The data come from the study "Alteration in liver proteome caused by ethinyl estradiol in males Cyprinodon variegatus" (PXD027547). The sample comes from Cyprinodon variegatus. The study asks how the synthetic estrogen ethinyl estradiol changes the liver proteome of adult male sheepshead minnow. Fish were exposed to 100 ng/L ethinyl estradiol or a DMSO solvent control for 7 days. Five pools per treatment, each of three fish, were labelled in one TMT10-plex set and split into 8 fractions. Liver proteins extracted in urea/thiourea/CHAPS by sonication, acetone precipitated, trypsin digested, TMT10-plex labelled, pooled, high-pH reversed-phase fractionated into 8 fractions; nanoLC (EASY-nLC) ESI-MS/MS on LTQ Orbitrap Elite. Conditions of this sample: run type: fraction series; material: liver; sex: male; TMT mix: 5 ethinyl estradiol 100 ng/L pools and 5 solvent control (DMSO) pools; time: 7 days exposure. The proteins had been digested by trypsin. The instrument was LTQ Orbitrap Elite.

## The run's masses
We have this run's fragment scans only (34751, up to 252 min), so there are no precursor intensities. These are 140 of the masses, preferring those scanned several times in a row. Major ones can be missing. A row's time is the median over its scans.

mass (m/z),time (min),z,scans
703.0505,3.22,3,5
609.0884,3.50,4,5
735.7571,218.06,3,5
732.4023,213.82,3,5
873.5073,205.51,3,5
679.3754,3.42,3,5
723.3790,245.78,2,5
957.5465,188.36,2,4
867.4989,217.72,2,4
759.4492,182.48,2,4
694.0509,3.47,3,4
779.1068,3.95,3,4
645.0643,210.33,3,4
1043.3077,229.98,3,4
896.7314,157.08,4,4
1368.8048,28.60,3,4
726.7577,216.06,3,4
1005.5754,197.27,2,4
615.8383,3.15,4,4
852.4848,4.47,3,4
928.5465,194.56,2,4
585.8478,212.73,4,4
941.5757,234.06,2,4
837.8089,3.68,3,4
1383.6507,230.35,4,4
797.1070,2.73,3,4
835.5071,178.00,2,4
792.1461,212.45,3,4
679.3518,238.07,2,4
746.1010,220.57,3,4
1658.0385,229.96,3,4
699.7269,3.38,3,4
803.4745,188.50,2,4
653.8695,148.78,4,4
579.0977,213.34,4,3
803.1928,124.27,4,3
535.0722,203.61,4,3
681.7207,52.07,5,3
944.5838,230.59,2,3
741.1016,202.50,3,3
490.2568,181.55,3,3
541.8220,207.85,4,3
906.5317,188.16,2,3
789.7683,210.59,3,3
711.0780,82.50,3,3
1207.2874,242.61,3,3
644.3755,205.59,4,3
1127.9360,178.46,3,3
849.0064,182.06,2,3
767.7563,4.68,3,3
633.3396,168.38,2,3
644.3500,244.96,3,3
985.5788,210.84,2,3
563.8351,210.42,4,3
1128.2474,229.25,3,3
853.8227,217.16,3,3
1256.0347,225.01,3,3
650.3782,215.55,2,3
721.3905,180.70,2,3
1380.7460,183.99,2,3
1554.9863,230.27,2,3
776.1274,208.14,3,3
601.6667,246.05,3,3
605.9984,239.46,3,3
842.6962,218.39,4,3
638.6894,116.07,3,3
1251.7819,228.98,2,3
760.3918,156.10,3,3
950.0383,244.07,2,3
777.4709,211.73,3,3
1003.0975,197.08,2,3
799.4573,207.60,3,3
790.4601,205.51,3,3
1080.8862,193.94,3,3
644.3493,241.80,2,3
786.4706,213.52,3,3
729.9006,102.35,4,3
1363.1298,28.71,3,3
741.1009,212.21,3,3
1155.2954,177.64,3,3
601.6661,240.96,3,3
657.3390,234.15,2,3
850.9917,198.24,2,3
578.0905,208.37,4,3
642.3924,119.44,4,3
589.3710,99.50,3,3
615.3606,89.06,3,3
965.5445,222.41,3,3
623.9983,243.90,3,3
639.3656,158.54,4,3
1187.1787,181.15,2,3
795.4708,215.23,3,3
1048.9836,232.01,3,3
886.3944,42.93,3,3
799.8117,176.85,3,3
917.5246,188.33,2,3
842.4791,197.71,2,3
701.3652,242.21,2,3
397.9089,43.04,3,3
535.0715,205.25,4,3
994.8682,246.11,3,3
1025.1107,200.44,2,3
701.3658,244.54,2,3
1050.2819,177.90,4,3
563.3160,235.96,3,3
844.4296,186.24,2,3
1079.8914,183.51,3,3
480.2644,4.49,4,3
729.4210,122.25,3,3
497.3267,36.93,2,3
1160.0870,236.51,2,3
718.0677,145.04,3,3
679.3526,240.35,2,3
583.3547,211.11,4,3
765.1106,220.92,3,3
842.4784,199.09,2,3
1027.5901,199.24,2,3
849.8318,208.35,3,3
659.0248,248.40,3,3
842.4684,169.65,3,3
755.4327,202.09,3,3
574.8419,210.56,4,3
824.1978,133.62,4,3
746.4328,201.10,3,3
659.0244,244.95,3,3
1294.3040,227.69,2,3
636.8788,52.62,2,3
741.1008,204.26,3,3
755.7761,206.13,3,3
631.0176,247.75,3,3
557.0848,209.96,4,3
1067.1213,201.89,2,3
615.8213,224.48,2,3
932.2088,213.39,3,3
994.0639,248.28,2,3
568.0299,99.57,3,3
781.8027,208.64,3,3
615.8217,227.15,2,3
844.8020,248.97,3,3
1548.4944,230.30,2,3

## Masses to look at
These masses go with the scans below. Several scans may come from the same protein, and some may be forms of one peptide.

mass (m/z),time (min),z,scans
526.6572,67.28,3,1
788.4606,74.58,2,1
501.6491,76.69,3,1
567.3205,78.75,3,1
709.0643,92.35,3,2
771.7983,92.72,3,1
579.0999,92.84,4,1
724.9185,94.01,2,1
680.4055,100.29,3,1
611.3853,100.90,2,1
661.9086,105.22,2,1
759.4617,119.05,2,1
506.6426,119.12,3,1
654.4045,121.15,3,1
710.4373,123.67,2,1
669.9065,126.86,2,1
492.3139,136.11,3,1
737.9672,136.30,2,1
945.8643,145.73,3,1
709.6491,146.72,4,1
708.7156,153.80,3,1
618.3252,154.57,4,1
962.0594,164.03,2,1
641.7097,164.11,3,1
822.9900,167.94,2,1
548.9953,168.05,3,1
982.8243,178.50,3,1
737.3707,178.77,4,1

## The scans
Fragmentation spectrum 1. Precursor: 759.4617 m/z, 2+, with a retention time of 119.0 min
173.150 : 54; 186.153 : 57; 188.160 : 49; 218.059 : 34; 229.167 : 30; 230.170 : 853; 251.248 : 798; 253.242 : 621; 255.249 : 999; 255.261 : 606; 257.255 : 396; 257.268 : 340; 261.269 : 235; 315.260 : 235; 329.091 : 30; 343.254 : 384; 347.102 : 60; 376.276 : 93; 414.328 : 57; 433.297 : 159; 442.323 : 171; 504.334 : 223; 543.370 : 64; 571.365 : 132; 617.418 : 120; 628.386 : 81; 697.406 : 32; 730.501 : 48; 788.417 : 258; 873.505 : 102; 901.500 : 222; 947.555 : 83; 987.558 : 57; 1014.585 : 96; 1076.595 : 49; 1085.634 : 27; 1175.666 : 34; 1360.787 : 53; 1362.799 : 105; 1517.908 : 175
Fragment annotation:
- 376.276: y1 +K[+229.1629]
- 433.297: y2 +G
- 504.334: y3 +A
- 617.418: y4 +I
- 730.501: y5 +L
- 947.555: y7 +GC[+57.0215]
- 1076.595: y8 +E
- 1175.666: y9 +V
- 343.254: b1 +[+229.1629]-L
- 442.323: b2 +V
- 571.365: b3 +E
- 628.386: b4 +G
- 788.417: b5 +C[+57.0215]
- 901.500: b6 +L
- 1014.585: b7 +I
- 873.505: y6-NH3
- 315.260: a1
- 414.328: a2
- 543.370: a3
- 1517.908: p
- 329.091: internal-EGC[+57.0215]-H2O
- 347.102: internal-EGC[+57.0215]
- 230.170: intact tag
Best hit: [+229.1629]-LVEGC[+57.0215]LIAGK[+229.1629] [firm, 99%]

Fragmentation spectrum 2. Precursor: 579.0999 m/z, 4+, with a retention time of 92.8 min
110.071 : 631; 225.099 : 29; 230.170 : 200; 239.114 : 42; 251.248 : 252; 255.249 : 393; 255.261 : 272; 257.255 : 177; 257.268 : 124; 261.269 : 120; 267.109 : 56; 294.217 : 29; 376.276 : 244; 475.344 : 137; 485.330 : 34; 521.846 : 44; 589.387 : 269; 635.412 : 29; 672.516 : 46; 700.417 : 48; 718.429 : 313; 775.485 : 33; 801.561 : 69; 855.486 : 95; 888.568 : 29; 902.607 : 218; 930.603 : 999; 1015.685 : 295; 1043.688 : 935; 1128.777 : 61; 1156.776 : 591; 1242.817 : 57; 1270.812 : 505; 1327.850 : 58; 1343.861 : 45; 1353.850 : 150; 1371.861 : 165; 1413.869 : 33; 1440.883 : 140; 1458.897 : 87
Fragment annotation:
- 376.276: y1 +K[+229.1629]
- 475.344: y2 +V
- 589.387: y3 +N
- 718.429: y4 +E
- 855.486: y5 +H
- 294.217: b1^2+ +[+229.1629]-K[+229.1629]
- 801.561: b3 +LT
- 930.603: b4 +E
- 1043.688: b5 +I
- 1156.776: b6 +I
- 1270.812: b7 +N
- 1371.861: b8 +T
- 1458.897: b9 +S
- 700.417: y4-H2O
- 1353.850: b8-H2O
- 1440.883: b9-H2O
- 672.516: a2
- 902.607: a4
- 1015.685: a5
- 1128.777: a6
- 1242.817: a7
- 1343.861: a8
- 225.099: internal-SH
- 239.114: internal-HE-CO
- 267.109: internal-HE
- 110.071: H immonium
- 230.170: intact tag
Best hit: [+229.1629]-K[+229.1629]LTEIINTSHENVK[+229.1629] [firm, 99%]

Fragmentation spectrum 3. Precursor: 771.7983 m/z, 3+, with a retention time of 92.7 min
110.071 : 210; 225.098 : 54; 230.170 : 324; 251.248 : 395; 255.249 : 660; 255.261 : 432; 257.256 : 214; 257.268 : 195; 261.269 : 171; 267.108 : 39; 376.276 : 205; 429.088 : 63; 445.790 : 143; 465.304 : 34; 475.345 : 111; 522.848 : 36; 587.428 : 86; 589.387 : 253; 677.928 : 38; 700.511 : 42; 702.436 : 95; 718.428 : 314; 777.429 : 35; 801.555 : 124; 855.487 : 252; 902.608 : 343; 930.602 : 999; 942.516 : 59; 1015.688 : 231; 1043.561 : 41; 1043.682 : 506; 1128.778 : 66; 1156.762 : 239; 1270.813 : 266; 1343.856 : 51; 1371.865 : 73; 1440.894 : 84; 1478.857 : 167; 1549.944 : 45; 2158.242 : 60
Same neutral mass as scan 2, in a different charge state and at about the same time. Shared peaks include scan 2's b6, b7, b8, y1, y2, y3, y4 and y5.
Fragment annotation:
- 376.276: y1 +K[+229.1629]
- 475.345: y2 +V
- 589.387: y3 +N
- 718.428: y4 +E
- 855.487: y5 +H
- 942.516: y6 +S
- 1043.561: y7 +T
- 587.428: b1 +[+229.1629]-K[+229.1629]
- 700.511: b2 +L
- 801.555: b3 +T
- 930.602: b4 +E
- 1043.682: b5 +I
- 1156.762: b6 +I
- 1270.813: b7 +N
- 1371.865: b8 +T
- 1440.894: b9-H2O
- 902.608: a4
- 1015.688: a5
- 1128.778: a6
- 1343.856: a8
- 225.098: internal-SH
- 267.108: internal-HE
- 110.071: H immonium
- 230.170: intact tag
Best hit: [+229.1629]-K[+229.1629]LTEIINTSHENVK[+229.1629] [firm, 99%]

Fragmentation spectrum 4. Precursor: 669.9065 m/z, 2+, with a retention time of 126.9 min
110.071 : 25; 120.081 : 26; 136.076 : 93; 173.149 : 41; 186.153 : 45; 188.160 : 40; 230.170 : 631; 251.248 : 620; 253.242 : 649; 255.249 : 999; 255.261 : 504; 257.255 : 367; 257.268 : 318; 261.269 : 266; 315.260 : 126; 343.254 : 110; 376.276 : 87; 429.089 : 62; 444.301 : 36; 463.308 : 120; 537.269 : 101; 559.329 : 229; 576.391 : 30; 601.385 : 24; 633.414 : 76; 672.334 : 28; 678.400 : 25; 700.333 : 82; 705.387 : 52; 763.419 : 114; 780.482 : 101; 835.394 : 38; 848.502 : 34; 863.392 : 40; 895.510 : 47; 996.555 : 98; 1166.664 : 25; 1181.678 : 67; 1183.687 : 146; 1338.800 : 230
Fragment annotation:
- 376.276: y1 +K[+229.1629]
- 463.308: y2 +S
- 576.391: y3 +L
- 633.414: y4 +G
- 780.482: y5 +F
- 895.510: y6 +D
- 996.555: y7 +T
- 343.254: b1 +[+229.1629]-L
- 444.301: b2 +T
- 559.329: b3 +D
- 763.419: b5 +FG
- 315.260: a1
- 1338.800: p
- 120.081: F immonium
- 230.170: intact tag
Best hit: [+229.1629]-LTDFGLSK[+229.1629] [fair, 70%]; [+229.1629]-ITDFGLSK[+229.1629] [speculative, 25%]
The I/L forms fit the peaks equally well.

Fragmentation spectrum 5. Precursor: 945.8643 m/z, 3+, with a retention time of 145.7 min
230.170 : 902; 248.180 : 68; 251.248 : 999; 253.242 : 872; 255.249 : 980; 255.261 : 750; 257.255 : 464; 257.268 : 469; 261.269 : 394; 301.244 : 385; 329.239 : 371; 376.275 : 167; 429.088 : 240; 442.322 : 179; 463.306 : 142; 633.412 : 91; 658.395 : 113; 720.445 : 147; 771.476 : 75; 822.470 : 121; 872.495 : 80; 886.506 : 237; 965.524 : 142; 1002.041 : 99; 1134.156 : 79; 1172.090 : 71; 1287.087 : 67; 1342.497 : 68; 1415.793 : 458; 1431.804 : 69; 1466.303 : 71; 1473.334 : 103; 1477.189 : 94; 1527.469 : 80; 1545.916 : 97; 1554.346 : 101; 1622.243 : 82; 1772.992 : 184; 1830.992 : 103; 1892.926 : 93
Fragment annotation:
- 376.275: y1 +K[+229.1629]
- 463.306: y2 +S
- 633.412: y4 +GL
- 720.445: y5 +S
- 965.524: y7 +MN
- 329.239: b1 +[+229.1629]-V
- 442.322: b2 +I
- 658.395: b4 +SE
- 771.476: b5 +L
- 886.506: b6 +N[+0.9840]
- 301.244: a1
- 230.170: intact tag
Best hit: [+229.1629]-VISELN[+0.9840]GK[+229.1629]DINEVMNSGLSK[+229.1629] [good, 90%]

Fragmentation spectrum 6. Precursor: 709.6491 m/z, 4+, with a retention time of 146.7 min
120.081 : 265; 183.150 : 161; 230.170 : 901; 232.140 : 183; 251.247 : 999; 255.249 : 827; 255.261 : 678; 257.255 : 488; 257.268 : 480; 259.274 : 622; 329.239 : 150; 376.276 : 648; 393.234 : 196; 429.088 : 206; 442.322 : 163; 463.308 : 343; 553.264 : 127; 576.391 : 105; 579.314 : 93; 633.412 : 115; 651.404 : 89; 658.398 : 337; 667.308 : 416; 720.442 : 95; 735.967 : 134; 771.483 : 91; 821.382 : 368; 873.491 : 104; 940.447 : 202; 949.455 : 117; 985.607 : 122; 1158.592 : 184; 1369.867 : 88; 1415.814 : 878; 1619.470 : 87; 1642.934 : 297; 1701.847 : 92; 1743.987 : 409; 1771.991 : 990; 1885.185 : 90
Same neutral mass as scan 5, at another charge. The peaks in common include scan 5's b1, b2, b4, b5, y1, y2, y4 and y5.
Fragment annotation:
- 376.276: y1 +K[+229.1629]
- 463.308: y2 +S
- 576.391: y3 +L
- 633.412: y4 +G
- 720.442: y5 +S
- 329.239: b1 +[+229.1629]-V
- 442.322: b2 +I
- 658.398: b4 +SE
- 771.483: b5 +L
- 1415.814: b9
- 1642.934: b11 +IN
- 1771.991: b12 +E
- 1743.987: a12
- 230.170: intact tag
Best hit: [+229.1629]-VISELN[+0.9840]GK[+229.1629]DINEVMNSGLSK[+229.1629] [good, 95%]

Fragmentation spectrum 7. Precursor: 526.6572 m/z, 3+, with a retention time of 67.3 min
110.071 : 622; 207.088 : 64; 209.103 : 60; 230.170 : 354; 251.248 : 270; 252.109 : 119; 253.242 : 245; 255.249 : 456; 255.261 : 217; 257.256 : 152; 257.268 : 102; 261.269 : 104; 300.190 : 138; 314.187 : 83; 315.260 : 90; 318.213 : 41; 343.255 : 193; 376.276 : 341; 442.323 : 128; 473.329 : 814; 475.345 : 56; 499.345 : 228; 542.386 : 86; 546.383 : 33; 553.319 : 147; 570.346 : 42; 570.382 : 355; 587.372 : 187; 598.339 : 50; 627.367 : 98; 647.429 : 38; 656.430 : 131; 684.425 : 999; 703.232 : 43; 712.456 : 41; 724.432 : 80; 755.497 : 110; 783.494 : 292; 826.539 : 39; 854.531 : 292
Fragment annotation:
- 376.276: y1 +K[+229.1629]
- 473.329: y2 +P
- 587.372: y3 +N
- 724.432: y4 +H
- 343.255: b1 +[+229.1629]-I
- 442.323: b2 +V
- 499.345: b3 +G
- 570.382: b4 +A
- 684.425: b5 +N
- 783.494: b6 +V
- 854.531: b7 +A
- 553.319: b9^2+ +HN
- 570.346: y3-NH3
- 315.260: a1
- 542.386: a4
- 656.430: a5
- 755.497: a6
- 826.539: a7
- 209.103: internal-AH
- 252.109: internal-HN
- 110.071: H immonium
- 230.170: intact tag
Best hit: [+229.1629]-IVGANVAHNPK[+229.1629] [firm, 99%]

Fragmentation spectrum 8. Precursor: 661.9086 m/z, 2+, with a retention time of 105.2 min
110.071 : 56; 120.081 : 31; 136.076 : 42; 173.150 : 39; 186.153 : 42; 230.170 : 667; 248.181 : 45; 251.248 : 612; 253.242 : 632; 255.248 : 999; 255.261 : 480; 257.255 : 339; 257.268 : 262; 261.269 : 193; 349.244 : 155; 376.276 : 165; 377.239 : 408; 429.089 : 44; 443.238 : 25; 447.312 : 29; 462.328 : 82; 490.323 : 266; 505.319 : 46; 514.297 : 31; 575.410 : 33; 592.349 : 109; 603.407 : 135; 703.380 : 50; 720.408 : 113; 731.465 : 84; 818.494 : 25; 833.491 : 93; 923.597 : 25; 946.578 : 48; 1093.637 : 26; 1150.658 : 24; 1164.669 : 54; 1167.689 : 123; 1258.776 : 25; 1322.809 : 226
Fragment annotation:
- 376.276: y1 +K[+229.1629]
- 505.319: y2 +E
- 592.349: y3 +S
- 720.408: y4 +Q
- 833.491: y5 +I
- 946.578: y6 +I
- 377.239: b1 +[+229.1629]-F
- 490.323: b2 +I
- 603.407: b3 +I
- 731.465: b4 +Q
- 818.494: b5 +S
- 703.380: y4-NH3
- 349.244: a1
- 462.328: a2
- 575.410: a3
- 1322.809: p
- 120.081: F immonium
- 230.170: intact tag
Best hit: [+229.1629]-FIIQSEK[+229.1629] [firm, 99%]

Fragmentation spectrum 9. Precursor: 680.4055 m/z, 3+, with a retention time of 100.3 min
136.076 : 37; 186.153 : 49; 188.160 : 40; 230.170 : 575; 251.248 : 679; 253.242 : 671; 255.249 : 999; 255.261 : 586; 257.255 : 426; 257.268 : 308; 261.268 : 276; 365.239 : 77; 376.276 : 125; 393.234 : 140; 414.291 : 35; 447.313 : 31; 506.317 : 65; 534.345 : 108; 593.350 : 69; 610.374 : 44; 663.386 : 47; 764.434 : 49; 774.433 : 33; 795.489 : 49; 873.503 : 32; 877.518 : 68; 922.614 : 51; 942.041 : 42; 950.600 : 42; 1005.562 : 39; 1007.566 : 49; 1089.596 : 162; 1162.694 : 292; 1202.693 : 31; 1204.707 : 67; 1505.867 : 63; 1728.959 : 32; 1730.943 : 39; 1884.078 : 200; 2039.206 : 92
Fragment annotation:
- 376.276: y1 +K[+229.1629]
- 447.313: y2 +A
- 534.345: y3 +S
- 663.386: y4 +E
- 764.434: y5 +T
- 877.518: y6 +L
- 1089.596: y8 +PD
- 393.234: b1 +[+229.1629]-Y
- 506.317: b2 +L
- 593.350: b3 +S
- 950.600: b4 +K[+229.1629]
- 1162.694: b6 +PD
- 1505.867: b9 +LTE
- 365.239: a1
- 922.614: a4
- 2039.206: p
- 136.076: Y immonium
- 230.170: intact tag
Best hit: [+229.1629]-YLSK[+229.1629]PDLTESAK[+229.1629] [firm, 99%]

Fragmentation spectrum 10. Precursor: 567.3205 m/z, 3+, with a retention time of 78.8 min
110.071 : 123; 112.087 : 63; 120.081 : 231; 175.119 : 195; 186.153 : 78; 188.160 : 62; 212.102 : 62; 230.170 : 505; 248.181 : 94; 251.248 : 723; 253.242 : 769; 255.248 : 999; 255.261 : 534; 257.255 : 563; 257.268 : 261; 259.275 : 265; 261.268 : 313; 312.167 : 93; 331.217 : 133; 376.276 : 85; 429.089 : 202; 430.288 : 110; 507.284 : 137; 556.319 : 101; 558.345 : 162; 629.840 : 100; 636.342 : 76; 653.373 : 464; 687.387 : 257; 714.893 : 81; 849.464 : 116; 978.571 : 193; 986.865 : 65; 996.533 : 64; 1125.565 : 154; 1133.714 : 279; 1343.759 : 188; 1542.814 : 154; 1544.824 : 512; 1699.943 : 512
Fragment annotation:
- 175.119: y1 +R
- 556.319: y6
- 653.373: y7 +P
- 507.284: y10^2+ +FGR
- 331.217: b1 +[+229.1629]-T
- 430.288: b2 +V
- 558.345: b3 +Q
- 687.387: b4 +E
- 629.840: b10^2+
- 714.893: b12^2+ +LG
- 312.167: y3-NH3
- 636.342: y7-NH3
- 849.464: y9-NH3
- 996.533: y10-NH3
- 1699.943: p
- 212.102: internal-PGG
- 112.087: R-NH3 immonium
- 120.081: F immonium
- 230.170: intact tag
Best hit: [+229.1629]-TVQEFGRPGGLGPR [firm, 99%]

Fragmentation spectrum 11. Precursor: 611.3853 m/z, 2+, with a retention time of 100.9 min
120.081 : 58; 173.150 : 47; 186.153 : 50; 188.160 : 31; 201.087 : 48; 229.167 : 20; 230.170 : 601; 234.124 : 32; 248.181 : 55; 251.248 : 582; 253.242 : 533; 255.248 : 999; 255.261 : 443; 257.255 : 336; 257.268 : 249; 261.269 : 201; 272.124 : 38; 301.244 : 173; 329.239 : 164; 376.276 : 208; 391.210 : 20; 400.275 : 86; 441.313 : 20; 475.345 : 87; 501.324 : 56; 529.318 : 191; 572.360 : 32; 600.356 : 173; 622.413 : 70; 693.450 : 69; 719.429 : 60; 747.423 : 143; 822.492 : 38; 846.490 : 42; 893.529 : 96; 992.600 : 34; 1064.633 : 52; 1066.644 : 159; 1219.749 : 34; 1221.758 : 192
Fragment annotation:
- 376.276: y1 +K[+229.1629]
- 475.345: y2 +V
- 622.413: y3 +F
- 693.450: y4 +A
- 822.492: y5 +E
- 893.529: y6 +A
- 329.239: b1 +[+229.1629]-V
- 400.275: b2 +A
- 529.318: b3 +E
- 600.356: b4 +A
- 747.423: b5 +F
- 846.490: b6 +V
- 301.244: a1
- 501.324: a3
- 572.360: a4
- 719.429: a5
- 1221.758: p
- 272.124: internal-AEA
- 120.081: F immonium
- 230.170: intact tag
Best hit: [+229.1629]-VAEAFVK[+229.1629] [firm, 99%]

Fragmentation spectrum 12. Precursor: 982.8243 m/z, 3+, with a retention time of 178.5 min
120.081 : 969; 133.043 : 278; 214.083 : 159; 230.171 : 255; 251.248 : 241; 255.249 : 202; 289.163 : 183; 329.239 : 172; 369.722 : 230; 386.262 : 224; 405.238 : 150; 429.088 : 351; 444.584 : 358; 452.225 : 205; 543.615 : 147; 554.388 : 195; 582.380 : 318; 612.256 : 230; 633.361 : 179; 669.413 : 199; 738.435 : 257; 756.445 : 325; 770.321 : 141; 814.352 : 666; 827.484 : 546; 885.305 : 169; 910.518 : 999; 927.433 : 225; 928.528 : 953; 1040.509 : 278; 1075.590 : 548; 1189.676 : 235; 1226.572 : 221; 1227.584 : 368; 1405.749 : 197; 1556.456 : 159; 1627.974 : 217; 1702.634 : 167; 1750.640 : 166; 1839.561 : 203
Fragment annotation:
- 289.163: y3 +GGR
- 452.225: y4 +Y
- 612.256: y5 +C[+57.0215]
- 814.352: y7 +TT
- 927.433: y8 +I
- 1040.509: y9 +L
- 1226.572: y11 +AD
- 329.239: b1 +[+229.1629]-V
- 386.262: b2 +G
- 582.380: b4 +PV
- 669.413: b5 +S
- 756.445: b6 +S
- 827.484: b7 +A
- 928.528: b8 +T
- 1075.590: b9 +F
- 738.435: b6-H2O
- 910.518: b8-H2O
- 554.388: a4
- 120.081: F immonium
- 133.043: C(cam) immonium
- 230.171: intact tag
Best hit: [+229.1629]-VGPVSSATFLESC[+57.0215]GVADLITTC[+57.0215]YGGR [firm, 99%]

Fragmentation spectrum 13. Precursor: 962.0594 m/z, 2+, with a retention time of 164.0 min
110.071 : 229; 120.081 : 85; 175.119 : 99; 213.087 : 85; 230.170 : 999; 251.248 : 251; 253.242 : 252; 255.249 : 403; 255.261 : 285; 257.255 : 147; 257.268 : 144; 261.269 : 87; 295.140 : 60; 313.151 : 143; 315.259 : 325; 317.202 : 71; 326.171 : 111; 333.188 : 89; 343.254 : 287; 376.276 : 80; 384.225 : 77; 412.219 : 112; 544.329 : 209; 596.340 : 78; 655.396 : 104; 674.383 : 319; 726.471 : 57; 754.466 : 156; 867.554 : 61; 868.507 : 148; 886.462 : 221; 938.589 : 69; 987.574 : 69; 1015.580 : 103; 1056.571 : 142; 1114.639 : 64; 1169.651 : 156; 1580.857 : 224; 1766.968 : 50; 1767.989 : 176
Fragment annotation:
- 175.119: y1 +R
- 333.188: y3 +AS
- 674.383: y6 +LVE
- 886.462: y8 +PD
- 1056.571: y10 +AV
- 1169.651: y11 +L
- 1580.857: y15
- 343.254: b1 +[+229.1629]-L
- 655.396: b4 +PTN
- 754.466: b5 +V
- 867.554: b6 +L
- 938.589: b7 +A
- 315.259: a1
- 726.471: a5
- 295.140: internal-PTN-H2O
- 313.151: internal-PTN
- 326.171: internal-PDL
- 412.219: internal-PTNV
- 596.340: internal-PTNVLA
- 230.170: intact tag
Best hit: [+229.1629]-LPTNVLAVPDLVEASR [firm, 99%]

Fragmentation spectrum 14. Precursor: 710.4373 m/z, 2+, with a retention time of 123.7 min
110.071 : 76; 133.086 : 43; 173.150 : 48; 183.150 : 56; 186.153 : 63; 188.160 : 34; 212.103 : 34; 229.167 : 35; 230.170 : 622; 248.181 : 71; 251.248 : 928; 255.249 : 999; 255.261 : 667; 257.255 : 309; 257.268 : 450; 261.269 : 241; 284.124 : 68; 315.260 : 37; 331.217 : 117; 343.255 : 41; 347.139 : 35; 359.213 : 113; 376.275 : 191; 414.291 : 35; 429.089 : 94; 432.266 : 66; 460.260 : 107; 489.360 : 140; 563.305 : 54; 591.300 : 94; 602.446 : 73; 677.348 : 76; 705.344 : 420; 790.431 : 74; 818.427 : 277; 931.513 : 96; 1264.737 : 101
Fragment annotation:
- 376.275: y1 +K[+229.1629]
- 489.360: y2 +L
- 602.446: y3 +I
- 359.213: b1 +[+229.1629]-E
- 460.260: b2 +T
- 591.300: b3 +M
- 705.344: b4 +N
- 818.427: b5 +L
- 931.513: b6 +I
- 331.217: a1
- 432.266: a2
- 563.305: a3
- 677.348: a4
- 790.431: a5
- 347.139: internal-TMN
- 230.170: intact tag
Best hit: [+229.1629]-ETMNLILK[+229.1629] [firm, 99%]

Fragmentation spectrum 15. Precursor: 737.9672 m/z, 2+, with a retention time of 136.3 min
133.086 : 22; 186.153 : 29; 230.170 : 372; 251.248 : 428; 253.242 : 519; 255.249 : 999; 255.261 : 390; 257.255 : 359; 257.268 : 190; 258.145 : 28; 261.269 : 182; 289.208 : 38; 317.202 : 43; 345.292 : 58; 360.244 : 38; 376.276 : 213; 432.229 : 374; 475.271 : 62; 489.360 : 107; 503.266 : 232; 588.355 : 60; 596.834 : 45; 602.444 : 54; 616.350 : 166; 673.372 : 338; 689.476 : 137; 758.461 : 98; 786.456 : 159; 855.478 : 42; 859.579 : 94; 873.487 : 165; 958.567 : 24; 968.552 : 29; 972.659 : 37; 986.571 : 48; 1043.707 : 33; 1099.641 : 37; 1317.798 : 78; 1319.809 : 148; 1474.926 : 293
Fragment annotation:
- 376.276: y1 +K[+229.1629]
- 489.360: y2 +I
- 602.444: y3 +L
- 689.476: y4 +S
- 859.579: y6 +GI
- 972.659: y7 +L
- 1043.707: y8 +A
- 317.202: b1 +[+229.1629]-S
- 432.229: b2 +D
- 503.266: b3 +A
- 616.350: b4 +L
- 673.372: b5 +G
- 786.456: b6 +I
- 873.487: b7 +S
- 986.571: b8 +L
- 855.478: b7-H2O
- 289.208: a1
- 475.271: a3
- 588.355: a4
- 758.461: a6
- 1474.926: p
- 258.145: internal-GIS
- 230.170: intact tag
Best hit: [+229.1629]-SDALGISLIK[+229.1629] [firm, 99%]

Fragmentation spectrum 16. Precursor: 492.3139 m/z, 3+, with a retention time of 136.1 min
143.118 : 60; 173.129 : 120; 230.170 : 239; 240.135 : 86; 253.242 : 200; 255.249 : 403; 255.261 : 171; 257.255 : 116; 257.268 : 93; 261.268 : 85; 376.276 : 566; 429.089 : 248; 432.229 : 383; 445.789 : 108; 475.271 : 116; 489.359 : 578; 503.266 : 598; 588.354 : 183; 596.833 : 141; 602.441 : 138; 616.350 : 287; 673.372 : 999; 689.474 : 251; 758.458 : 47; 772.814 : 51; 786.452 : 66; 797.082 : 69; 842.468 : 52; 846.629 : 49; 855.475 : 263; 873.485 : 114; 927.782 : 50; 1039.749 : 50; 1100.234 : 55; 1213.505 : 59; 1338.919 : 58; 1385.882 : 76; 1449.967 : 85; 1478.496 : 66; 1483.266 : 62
The same neutral mass as scan 15, at another charge and at about the same time. The peaks in common include that scan's b4, b5, b6, b7, y1, y2, y3 and y4.
Fragment annotation:
- 376.276: y1 +K[+229.1629]
- 489.359: y2 +I
- 602.441: y3 +L
- 689.474: y4 +S
- 432.229: b2 +[+229.1629]-SD
- 503.266: b3 +A
- 616.350: b4 +L
- 673.372: b5 +G
- 786.452: b6 +I
- 873.485: b7 +S
- 855.475: b7-H2O
- 475.271: a3
- 588.354: a4
- 758.458: a6
- 230.170: intact tag
Best hit: [+229.1629]-SDALGISLIK[+229.1629] [firm, 99%]

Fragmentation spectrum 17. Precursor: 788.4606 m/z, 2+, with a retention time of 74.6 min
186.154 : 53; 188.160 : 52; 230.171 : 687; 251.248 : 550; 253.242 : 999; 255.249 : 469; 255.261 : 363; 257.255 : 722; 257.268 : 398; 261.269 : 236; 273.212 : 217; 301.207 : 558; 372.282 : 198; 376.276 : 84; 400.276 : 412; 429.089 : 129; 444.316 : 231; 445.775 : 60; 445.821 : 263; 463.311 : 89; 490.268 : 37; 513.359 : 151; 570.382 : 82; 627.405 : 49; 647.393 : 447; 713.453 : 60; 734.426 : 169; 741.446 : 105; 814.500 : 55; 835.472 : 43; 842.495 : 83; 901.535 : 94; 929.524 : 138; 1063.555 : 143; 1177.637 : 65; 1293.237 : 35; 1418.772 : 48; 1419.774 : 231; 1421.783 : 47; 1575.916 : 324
Fragment annotation:
- 376.276: y1 +K[+229.1629]
- 463.311: y2 +S
- 647.393: y4 +PS
- 734.426: y5 +S
- 835.472: y6 +T
- 1063.555: y9 +GGN
- 301.207: b1 +[+229.1629]-A
- 400.276: b2 +V
- 513.359: b3 +L
- 570.382: b4 +G
- 627.405: b5 +G
- 741.446: b6 +N
- 842.495: b7 +T
- 929.524: b8 +S
- 273.212: a1
- 372.282: a2
- 713.453: a6
- 814.500: a7
- 901.535: a8
- 1575.916: p
- 230.171: intact tag
Best hit: [+229.1629]-AVLGGNTSPSSK[+229.1629] [firm, 99%]

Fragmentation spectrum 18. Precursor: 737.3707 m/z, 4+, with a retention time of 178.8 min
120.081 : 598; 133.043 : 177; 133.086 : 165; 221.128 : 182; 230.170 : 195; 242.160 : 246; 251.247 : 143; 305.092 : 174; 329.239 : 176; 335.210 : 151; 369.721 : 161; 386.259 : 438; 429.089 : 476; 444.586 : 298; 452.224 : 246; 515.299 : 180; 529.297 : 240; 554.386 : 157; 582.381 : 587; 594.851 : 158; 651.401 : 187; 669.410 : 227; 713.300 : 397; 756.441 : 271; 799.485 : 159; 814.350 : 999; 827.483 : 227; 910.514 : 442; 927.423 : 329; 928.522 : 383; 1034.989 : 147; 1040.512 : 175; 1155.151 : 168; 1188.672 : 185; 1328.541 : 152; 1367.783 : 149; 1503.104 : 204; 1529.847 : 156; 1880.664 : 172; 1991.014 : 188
The same neutral mass as scan 12, in a different charge state and at about the same time. The peaks in common include that scan's b5, b6, b7, b8, y4, y7, y8 and y9.
Fragment annotation:
- 452.224: y4
- 713.300: y6 +TC[+57.0215]
- 814.350: y7 +T
- 927.423: y8 +I
- 1040.512: y9 +L
- 329.239: b1 +[+229.1629]-V
- 386.259: b2 +G
- 582.381: b4 +PV
- 669.410: b5 +S
- 756.441: b6 +S
- 827.483: b7 +A
- 928.522: b8 +T
- 1188.672: b10 +FL
- 651.401: b5-H2O
- 910.514: b8-H2O
- 554.386: a4
- 799.485: a7
- 305.092: internal-SC[+57.0215]G
- 120.081: F immonium
- 133.043: C(cam) immonium
- 230.170: intact tag
Best hit: [+229.1629]-VGPVSSATFLESC[+57.0215]GVADLITTC[+57.0215]YGGR [firm, 99%]

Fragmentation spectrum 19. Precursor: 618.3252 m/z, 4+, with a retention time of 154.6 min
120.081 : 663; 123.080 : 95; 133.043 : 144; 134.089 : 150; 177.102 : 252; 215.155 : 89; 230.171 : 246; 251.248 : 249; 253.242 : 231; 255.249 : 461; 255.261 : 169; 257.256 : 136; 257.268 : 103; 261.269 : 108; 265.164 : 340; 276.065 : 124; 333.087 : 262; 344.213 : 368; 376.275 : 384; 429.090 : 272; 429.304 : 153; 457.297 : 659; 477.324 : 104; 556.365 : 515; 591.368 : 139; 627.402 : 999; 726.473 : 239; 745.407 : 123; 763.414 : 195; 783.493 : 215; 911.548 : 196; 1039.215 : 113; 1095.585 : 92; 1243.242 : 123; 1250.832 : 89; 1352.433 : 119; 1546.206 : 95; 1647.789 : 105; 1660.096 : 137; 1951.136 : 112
Fragment annotation:
- 376.275: y1 +K[+229.1629]
- 477.324: y2 +T
- 591.368: y3 +N
- 763.414: y5 +GD
- 344.213: b1 +[+229.1629]-N
- 457.297: b2 +I
- 556.365: b3 +V
- 627.402: b4 +A
- 726.473: b5 +V
- 783.493: b6 +G
- 911.548: b8 +AG
- 745.407: y5-H2O
- 429.304: a2
- 276.065: internal-C[+57.0215]D
- 333.087: internal-C[+57.0215]DG
- 120.081: F immonium
- 133.043: C(cam) immonium
- 230.171: intact tag
Best hit: [+229.1629]-NIVAVGAGFC[+57.0215]DGLGFGDNTK[+229.1629] [firm, 99%]

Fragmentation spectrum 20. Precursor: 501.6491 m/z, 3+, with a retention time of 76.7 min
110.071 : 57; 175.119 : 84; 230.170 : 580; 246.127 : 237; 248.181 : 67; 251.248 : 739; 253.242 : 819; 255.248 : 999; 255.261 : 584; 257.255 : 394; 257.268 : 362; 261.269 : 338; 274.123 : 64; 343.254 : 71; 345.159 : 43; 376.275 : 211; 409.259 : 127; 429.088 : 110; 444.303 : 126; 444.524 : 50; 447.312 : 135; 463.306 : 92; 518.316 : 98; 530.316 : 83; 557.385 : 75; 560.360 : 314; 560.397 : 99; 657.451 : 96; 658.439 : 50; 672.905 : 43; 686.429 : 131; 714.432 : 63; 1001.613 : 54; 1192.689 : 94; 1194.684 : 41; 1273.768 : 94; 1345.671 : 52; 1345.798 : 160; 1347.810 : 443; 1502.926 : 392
Fragment annotation:
- 376.275: y1 +K[+229.1629]
- 463.306: y2 +S
- 560.360: y3 +P
- 409.259: y5^2+ +TR
- 530.316: y7^2+ +LE
- 343.254: b1 +[+229.1629]-L
- 444.303: b2 +T
- 557.385: b3 +L
- 686.429: b4 +E
- 1502.926: p
- 230.170: intact tag
Best hit: [+229.1629]-LTLETRPSK[+229.1629] [good, 90%]

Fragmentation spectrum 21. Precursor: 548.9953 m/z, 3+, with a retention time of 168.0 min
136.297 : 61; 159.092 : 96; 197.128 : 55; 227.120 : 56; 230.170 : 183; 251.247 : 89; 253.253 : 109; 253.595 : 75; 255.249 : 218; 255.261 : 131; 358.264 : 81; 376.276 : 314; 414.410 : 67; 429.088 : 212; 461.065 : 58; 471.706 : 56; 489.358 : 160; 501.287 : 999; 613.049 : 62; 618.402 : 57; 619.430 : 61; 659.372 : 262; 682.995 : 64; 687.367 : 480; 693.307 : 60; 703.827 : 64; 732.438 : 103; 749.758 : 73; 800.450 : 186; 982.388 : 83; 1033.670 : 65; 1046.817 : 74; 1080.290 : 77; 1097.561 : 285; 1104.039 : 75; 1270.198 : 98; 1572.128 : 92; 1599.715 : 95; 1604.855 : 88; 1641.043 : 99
Fragment annotation:
- 376.276: y1 +K[+229.1629]
- 489.358: y2 +I
- 618.402: y3 +E
- 732.438: y4 +N
- 501.287: b3 +[+229.1629]-GVD
- 687.367: b4 +W
- 800.450: b5 +I
- 358.264: a2
- 659.372: a4
- 159.092: W immonium
- 230.170: intact tag
Best hit: [+229.1629]-GVDWILNEIK[+229.1629] [firm, 99%]

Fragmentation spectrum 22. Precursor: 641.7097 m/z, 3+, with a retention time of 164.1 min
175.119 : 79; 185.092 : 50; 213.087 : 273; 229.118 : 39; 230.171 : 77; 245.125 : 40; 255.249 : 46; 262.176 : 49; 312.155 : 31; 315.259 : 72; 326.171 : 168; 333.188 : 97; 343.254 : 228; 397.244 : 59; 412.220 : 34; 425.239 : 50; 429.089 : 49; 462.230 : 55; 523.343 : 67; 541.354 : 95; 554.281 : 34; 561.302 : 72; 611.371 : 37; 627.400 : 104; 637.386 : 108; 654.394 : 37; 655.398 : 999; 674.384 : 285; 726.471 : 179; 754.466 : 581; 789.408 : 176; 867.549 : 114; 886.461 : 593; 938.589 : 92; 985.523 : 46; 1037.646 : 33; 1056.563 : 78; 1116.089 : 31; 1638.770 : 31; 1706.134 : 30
Same neutral mass as scan 13, in a different charge state and at about the same time. Shared peaks include that scan's b5, b6, b7, y1, y3, y6, y8 and y10.
Fragment annotation:
- 175.119: y1 +R
- 333.188: y3 +AS
- 462.230: y4 +E
- 561.302: y5 +V
- 674.384: y6 +L
- 789.408: y7 +D
- 886.461: y8 +P
- 985.523: y9 +V
- 1056.563: y10 +A
- 343.254: b1 +[+229.1629]-L
- 541.354: b3 +PT
- 655.398: b4 +N
- 754.466: b5 +V
- 867.549: b6 +L
- 938.589: b7 +A
- 1037.646: b8 +V
- 245.125: y2-NH3
- 523.343: b3-H2O
- 637.386: b4-H2O
- 315.259: a1
- 627.400: a4
- 726.471: a5
- 185.092: internal-PD-CO
- 213.087: internal-PD
- 229.118: internal-DL
- 312.155: internal-VPD
- 326.171: internal-PDL
- 412.220: internal-PTNV
- 425.239: internal-VPDL
- 554.281: internal-PDLVE
- 230.171: intact tag
Best hit: [+229.1629]-LPTNVLAVPDLVEASR [firm, 99%]

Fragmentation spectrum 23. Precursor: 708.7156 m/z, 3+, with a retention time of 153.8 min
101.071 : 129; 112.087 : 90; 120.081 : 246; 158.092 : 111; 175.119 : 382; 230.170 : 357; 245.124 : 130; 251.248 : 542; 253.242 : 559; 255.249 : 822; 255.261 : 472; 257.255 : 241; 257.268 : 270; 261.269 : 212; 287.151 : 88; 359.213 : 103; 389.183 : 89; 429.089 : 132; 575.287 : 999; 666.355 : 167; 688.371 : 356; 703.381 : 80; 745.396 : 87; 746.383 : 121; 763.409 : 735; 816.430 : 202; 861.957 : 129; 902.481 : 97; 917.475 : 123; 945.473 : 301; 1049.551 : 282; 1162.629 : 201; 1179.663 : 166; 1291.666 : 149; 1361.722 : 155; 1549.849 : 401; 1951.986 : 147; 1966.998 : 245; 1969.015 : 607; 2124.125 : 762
Fragment annotation:
- 175.119: y1 +R
- 666.355: y6
- 763.409: y7 +P
- 1179.663: y10 +LFR
- 1549.849: y13 +LQE
- 359.213: b1 +[+229.1629]-E
- 575.287: b3 +TD
- 688.371: b4 +L
- 816.430: b5 +Q
- 945.473: b6 +E
- 1361.722: b9 +LFR
- 158.092: y1-NH3
- 245.124: y2-NH3
- 745.396: y7-H2O
- 746.383: y7-NH3
- 902.481: y8-NH3
- 1049.551: y9-NH3
- 1162.629: y10-NH3
- 917.475: a6
- 2124.125: p
- 389.183: internal-PFGS
- 101.071: Q immonium
- 112.087: R-NH3 immonium
- 120.081: F immonium
- 230.170: intact tag
Best hit: [+229.1629]-ETDLQELFRPFGSISR [firm, 99%]

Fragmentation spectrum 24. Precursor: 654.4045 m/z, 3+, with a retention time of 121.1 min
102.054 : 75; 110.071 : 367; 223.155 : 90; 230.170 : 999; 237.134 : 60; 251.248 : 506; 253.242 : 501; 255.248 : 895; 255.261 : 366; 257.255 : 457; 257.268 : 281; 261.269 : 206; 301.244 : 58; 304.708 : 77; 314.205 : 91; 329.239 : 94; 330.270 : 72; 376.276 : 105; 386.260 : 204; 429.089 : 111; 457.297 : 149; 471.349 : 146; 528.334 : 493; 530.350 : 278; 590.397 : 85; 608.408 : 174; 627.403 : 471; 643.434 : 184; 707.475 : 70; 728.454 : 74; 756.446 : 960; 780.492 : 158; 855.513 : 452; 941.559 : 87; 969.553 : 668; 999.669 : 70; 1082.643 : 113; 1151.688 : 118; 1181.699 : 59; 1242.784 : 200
Fragment annotation:
- 530.350: y3 +K[+229.1629]PG
- 643.434: y4 +L
- 780.492: y5 +H
- 329.239: b1 +[+229.1629]-V
- 457.297: b2 +Q
- 528.334: b3 +A
- 627.403: b4 +V
- 756.446: b5 +E
- 855.513: b6 +V
- 969.553: b7 +N
- 1082.643: b8 +I
- 1181.699: b9 +V
- 301.244: a1
- 728.454: a5
- 941.559: a7
- 237.134: internal-VH
- 471.349: internal-LK[+229.1629]
- 608.408: internal-HLK[+229.1629]
- 707.475: internal-VHLK[+229.1629]
- 102.054: E immonium
- 110.071: H immonium
- 230.170: intact tag
Best hit: [+229.1629]-VQAVEVNIVHLK[+229.1629]PG [firm, 99%]

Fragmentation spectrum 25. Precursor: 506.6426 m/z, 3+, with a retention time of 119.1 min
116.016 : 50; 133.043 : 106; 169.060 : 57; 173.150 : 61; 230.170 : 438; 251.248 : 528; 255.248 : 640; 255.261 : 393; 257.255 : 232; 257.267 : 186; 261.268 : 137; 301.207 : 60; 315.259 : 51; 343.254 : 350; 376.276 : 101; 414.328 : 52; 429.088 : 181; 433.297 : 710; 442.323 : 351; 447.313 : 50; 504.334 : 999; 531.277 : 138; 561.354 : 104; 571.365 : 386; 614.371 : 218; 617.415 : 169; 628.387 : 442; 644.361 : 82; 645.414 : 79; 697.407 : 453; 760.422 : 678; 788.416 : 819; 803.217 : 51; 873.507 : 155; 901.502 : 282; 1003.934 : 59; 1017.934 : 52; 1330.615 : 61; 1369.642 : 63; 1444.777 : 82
The same neutral mass as scan 1, at another charge and at about the same time. The peaks in common include that scan's b3, b4, b5, b6, y1, y2, y3 and y4.
Fragment annotation:
- 376.276: y1 +K[+229.1629]
- 433.297: y2 +G
- 504.334: y3 +A
- 617.415: y4 +I
- 343.254: b1 +[+229.1629]-L
- 442.323: b2 +V
- 571.365: b3 +E
- 628.387: b4 +G
- 788.416: b5 +C[+57.0215]
- 901.502: b6 +L
- 873.507: y6-NH3
- 315.259: a1
- 414.328: a2
- 760.422: a5
- 133.043: C(cam) immonium
- 230.170: intact tag
Best hit: [+229.1629]-LVEGC[+57.0215]LIAGK[+229.1629] [firm, 99%]

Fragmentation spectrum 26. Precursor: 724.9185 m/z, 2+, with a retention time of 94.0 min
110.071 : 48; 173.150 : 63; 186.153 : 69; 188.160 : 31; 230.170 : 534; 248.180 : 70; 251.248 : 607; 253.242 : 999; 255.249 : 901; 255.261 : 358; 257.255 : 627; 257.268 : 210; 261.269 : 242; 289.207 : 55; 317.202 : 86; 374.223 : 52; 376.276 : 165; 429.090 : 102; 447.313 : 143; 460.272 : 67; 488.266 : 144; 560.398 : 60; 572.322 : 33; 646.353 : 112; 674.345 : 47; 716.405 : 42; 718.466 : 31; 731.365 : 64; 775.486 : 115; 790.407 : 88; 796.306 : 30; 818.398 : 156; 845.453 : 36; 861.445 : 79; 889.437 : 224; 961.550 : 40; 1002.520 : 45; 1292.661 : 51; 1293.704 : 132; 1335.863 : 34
Fragment annotation:
- 376.276: y1 +K[+229.1629]
- 447.313: y2 +A
- 560.398: y3 +I
- 718.466: y5 +SA
- 775.486: y6 +G
- 317.202: b1 +[+229.1629]-S
- 374.223: b2 +G
- 488.266: b3 +N
- 674.345: b4 +W
- 731.365: b5 +G
- 818.398: b6 +S
- 889.437: b7 +A
- 1002.520: b8 +I
- 289.207: a1
- 460.272: a3
- 646.353: a4
- 790.407: a6
- 861.445: a7
- 716.405: p-NH3^2+
- 230.170: intact tag
Best hit: [+229.1629]-SGNWGSAIAK[+229.1629] [firm, 99%]

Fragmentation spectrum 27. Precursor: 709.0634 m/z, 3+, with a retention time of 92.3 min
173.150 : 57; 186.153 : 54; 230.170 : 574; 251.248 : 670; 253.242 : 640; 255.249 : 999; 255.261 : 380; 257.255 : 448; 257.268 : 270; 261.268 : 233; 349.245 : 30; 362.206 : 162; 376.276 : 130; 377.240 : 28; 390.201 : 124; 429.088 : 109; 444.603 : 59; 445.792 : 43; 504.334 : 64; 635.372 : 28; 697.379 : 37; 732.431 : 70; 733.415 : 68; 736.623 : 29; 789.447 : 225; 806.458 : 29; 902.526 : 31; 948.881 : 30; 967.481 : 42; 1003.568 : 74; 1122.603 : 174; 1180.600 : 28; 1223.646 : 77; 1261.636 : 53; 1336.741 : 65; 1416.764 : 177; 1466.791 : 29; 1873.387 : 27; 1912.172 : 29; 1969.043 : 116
Fragment annotation:
- 376.276: y1 +K[+229.1629]
- 504.334: y2 +Q
- 635.372: y3 +M
- 732.431: y4 +P
- 789.447: y5 +G
- 902.526: y6 +L
- 1003.568: y7 +T
- 390.201: b1 +[+229.1629]-C[+57.0215]
- 1122.603: b5
- 1223.646: b6 +T
- 1336.741: b7 +L
- 697.379: b8^2+ +G
- 362.206: a1
- 230.170: intact tag
Best hit: [+229.1629]-C[+57.0215]PYK[+229.1629]DTLGPMQK[+229.1629] [firm, 99%]

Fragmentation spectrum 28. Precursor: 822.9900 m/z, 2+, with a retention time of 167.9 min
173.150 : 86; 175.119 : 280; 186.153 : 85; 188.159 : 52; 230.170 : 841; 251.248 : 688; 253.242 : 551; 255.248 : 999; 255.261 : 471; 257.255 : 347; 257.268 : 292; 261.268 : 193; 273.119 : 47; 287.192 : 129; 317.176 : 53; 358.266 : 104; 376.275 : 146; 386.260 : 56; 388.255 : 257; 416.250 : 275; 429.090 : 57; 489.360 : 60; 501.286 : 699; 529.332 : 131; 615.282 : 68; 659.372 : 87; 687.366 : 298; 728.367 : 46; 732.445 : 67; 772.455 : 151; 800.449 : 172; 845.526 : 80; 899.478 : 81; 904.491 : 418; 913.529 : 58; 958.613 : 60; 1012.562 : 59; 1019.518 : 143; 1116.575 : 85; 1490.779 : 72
The same neutral mass as scan 21, in a different charge state and at about the same time. Recurring here: scan 21's b3, b4, b5, y1, y2 and y4.
Fragment annotation:
- 376.275: y1 +K[+229.1629]
- 489.360: y2 +I
- 732.445: y4 +NE
- 845.526: y5 +L
- 958.613: y6 +I
- 287.192: b1 +[+229.1629]-G
- 386.260: b2 +V
- 501.286: b3 +D
- 687.366: b4 +W
- 800.449: b5 +I
- 913.529: b6 +L
- 358.266: a2
- 659.372: a4
- 772.455: a5
- 230.170: intact tag
Best hit: [+229.1629]-GVDWILNEIK[+229.1629] [firm, 99%]

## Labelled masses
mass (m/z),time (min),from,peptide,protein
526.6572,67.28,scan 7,[+229.1629]-IVGANVAHNPK[+229.1629],Glycerol-3-phosphate dehydrogenase [NAD(+)] (A0A3Q2EBD1)
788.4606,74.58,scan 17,[+229.1629]-AVLGGNTSPSSK[+229.1629],Large ribosomal subunit protein P2 (A0A3Q2CU71)
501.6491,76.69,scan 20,[+229.1629]-LTLETRPSK[+229.1629],Insulin-degrading enzyme (A0A3Q2FJJ0)
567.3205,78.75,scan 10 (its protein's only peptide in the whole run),[+229.1629]-TVQEFGRPGGLGPR,Carnitine O-acetyltransferase b (A0A3Q2DJL6) (rests on one peptide)
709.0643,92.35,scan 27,[+229.1629]-C[+57.0215]PYK[+229.1629]DTLGPMQK[+229.1629],EIF3G
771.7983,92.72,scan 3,[+229.1629]-K[+229.1629]LTEIINTSHENVK[+229.1629],Glycerol-3-phosphate dehydrogenase [NAD(+)] (A0A3Q2EBD1)
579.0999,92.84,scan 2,[+229.1629]-K[+229.1629]LTEIINTSHENVK[+229.1629],Glycerol-3-phosphate dehydrogenase [NAD(+)] (A0A3Q2EBD1)
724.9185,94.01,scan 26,[+229.1629]-SGNWGSAIAK[+229.1629],Glycerol-3-phosphate dehydrogenase [NAD(+)] (A0A3Q2EBD1)
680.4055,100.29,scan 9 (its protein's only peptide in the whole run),[+229.1629]-YLSK[+229.1629]PDLTESAK[+229.1629],Acyl-coenzyme A thioesterase 8 (A0A3Q2C802) (rests on one peptide)
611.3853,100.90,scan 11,[+229.1629]-VAEAFVK[+229.1629],Glycerol-3-phosphate dehydrogenase [NAD(+)] (A0A3Q2EBD1)
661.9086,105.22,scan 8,[+229.1629]-FIIQSEK[+229.1629],Insulin-degrading enzyme (A0A3Q2FJJ0)
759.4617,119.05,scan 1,[+229.1629]-LVEGC[+57.0215]LIAGK[+229.1629],NDUFV1
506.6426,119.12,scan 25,[+229.1629]-LVEGC[+57.0215]LIAGK[+229.1629],NDUFV1
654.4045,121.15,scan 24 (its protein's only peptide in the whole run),[+229.1629]-VQAVEVNIVHLK[+229.1629]PG,Calcium regulated heat stable protein 1 (A0A3Q2CHJ9) (rests on one peptide)
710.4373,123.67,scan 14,[+229.1629]-ETMNLILK[+229.1629],Ribosomal protein S6 kinase (A0A3Q2E7Z7)
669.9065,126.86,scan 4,[+229.1629]-LTDFGLSK[+229.1629] (I or L uncertain),a variant or close relative of Ribosomal protein S6 kinase (A0A3Q2E7Z7)
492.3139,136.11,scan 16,[+229.1629]-SDALGISLIK[+229.1629],Glycerol-3-phosphate dehydrogenase [NAD(+)] (A0A3Q2EBD1)
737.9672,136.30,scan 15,[+229.1629]-SDALGISLIK[+229.1629],Glycerol-3-phosphate dehydrogenase [NAD(+)] (A0A3Q2EBD1)
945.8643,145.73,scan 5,[+229.1629]-VISELN[+0.9840]GK[+229.1629]DINEVMNSGLSK[+229.1629],Large ribosomal subunit protein P2 (A0A3Q2CU71)
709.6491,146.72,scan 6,[+229.1629]-VISELN[+0.9840]GK[+229.1629]DINEVMNSGLSK[+229.1629],Large ribosomal subunit protein P2 (A0A3Q2CU71)
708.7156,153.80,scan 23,[+229.1629]-ETDLQELFRPFGSISR,EIF3G
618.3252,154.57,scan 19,[+229.1629]-NIVAVGAGFC[+57.0215]DGLGFGDNTK[+229.1629],Glycerol-3-phosphate dehydrogenase [NAD(+)] (A0A3Q2EBD1)
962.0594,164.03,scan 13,[+229.1629]-LPTNVLAVPDLVEASR,Glycerol-3-phosphate dehydrogenase [NAD(+)] (A0A3Q2EBD1)
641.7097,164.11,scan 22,[+229.1629]-LPTNVLAVPDLVEASR,Glycerol-3-phosphate dehydrogenase [NAD(+)] (A0A3Q2EBD1)
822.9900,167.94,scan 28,[+229.1629]-GVDWILNEIK[+229.1629],NDUFV1
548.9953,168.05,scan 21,[+229.1629]-GVDWILNEIK[+229.1629],NDUFV1
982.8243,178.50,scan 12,[+229.1629]-VGPVSSATFLESC[+57.0215]GVADLITTC[+57.0215]YGGR,Glycerol-3-phosphate dehydrogenase [NAD(+)] (A0A3Q2EBD1)
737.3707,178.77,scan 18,[+229.1629]-VGPVSSATFLESC[+57.0215]GVADLITTC[+57.0215]YGGR,Glycerol-3-phosphate dehydrogenase [NAD(+)] (A0A3Q2EBD1)

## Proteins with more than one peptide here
- Scans 1, 21, 25 and 28: 2 peptides of NADH dehydrogenase [ubiquinone] flavoprotein 1, mitochondrial (NDUFV1, A0A3Q2DAU1). These scans cover residues 94-103 and 160-169 of its 485 residues.
- Scans 2, 3, 7, 11, 12, 13, 15, 16, 18, 19, 22 and 26: 8 peptides of Glycerol-3-phosphate dehydrogenase [NAD(+)] (A0A3Q2EBD1). These scans cover residues 12-32, 50-63, 70-85, 112-121, 206-225, 246-271 and 275-281 of its 351 residues.
- Scans 4 and 14: 2 peptides of Ribosomal protein S6 kinase (A0A3Q2E7Z7) or of its close relatives.
- Scans 5, 6 and 17: 2 peptides of Large ribosomal subunit protein P2 (A0A3Q2CU71). These scans cover residues 10-21 and 42-61 of its 115 residues.
- Scans 8 and 20: 2 peptides of Insulin-degrading enzyme (A0A3Q2FJJ0). These scans cover residues 183-191 and 771-777 of its 942 residues.
- Scans 23 and 27: 2 peptides of Eukaryotic translation initiation factor 3 subunit G (EIF3G, A0A3Q2E4Z9). These scans cover residues 143-154 and 228-243 of its 296 residues.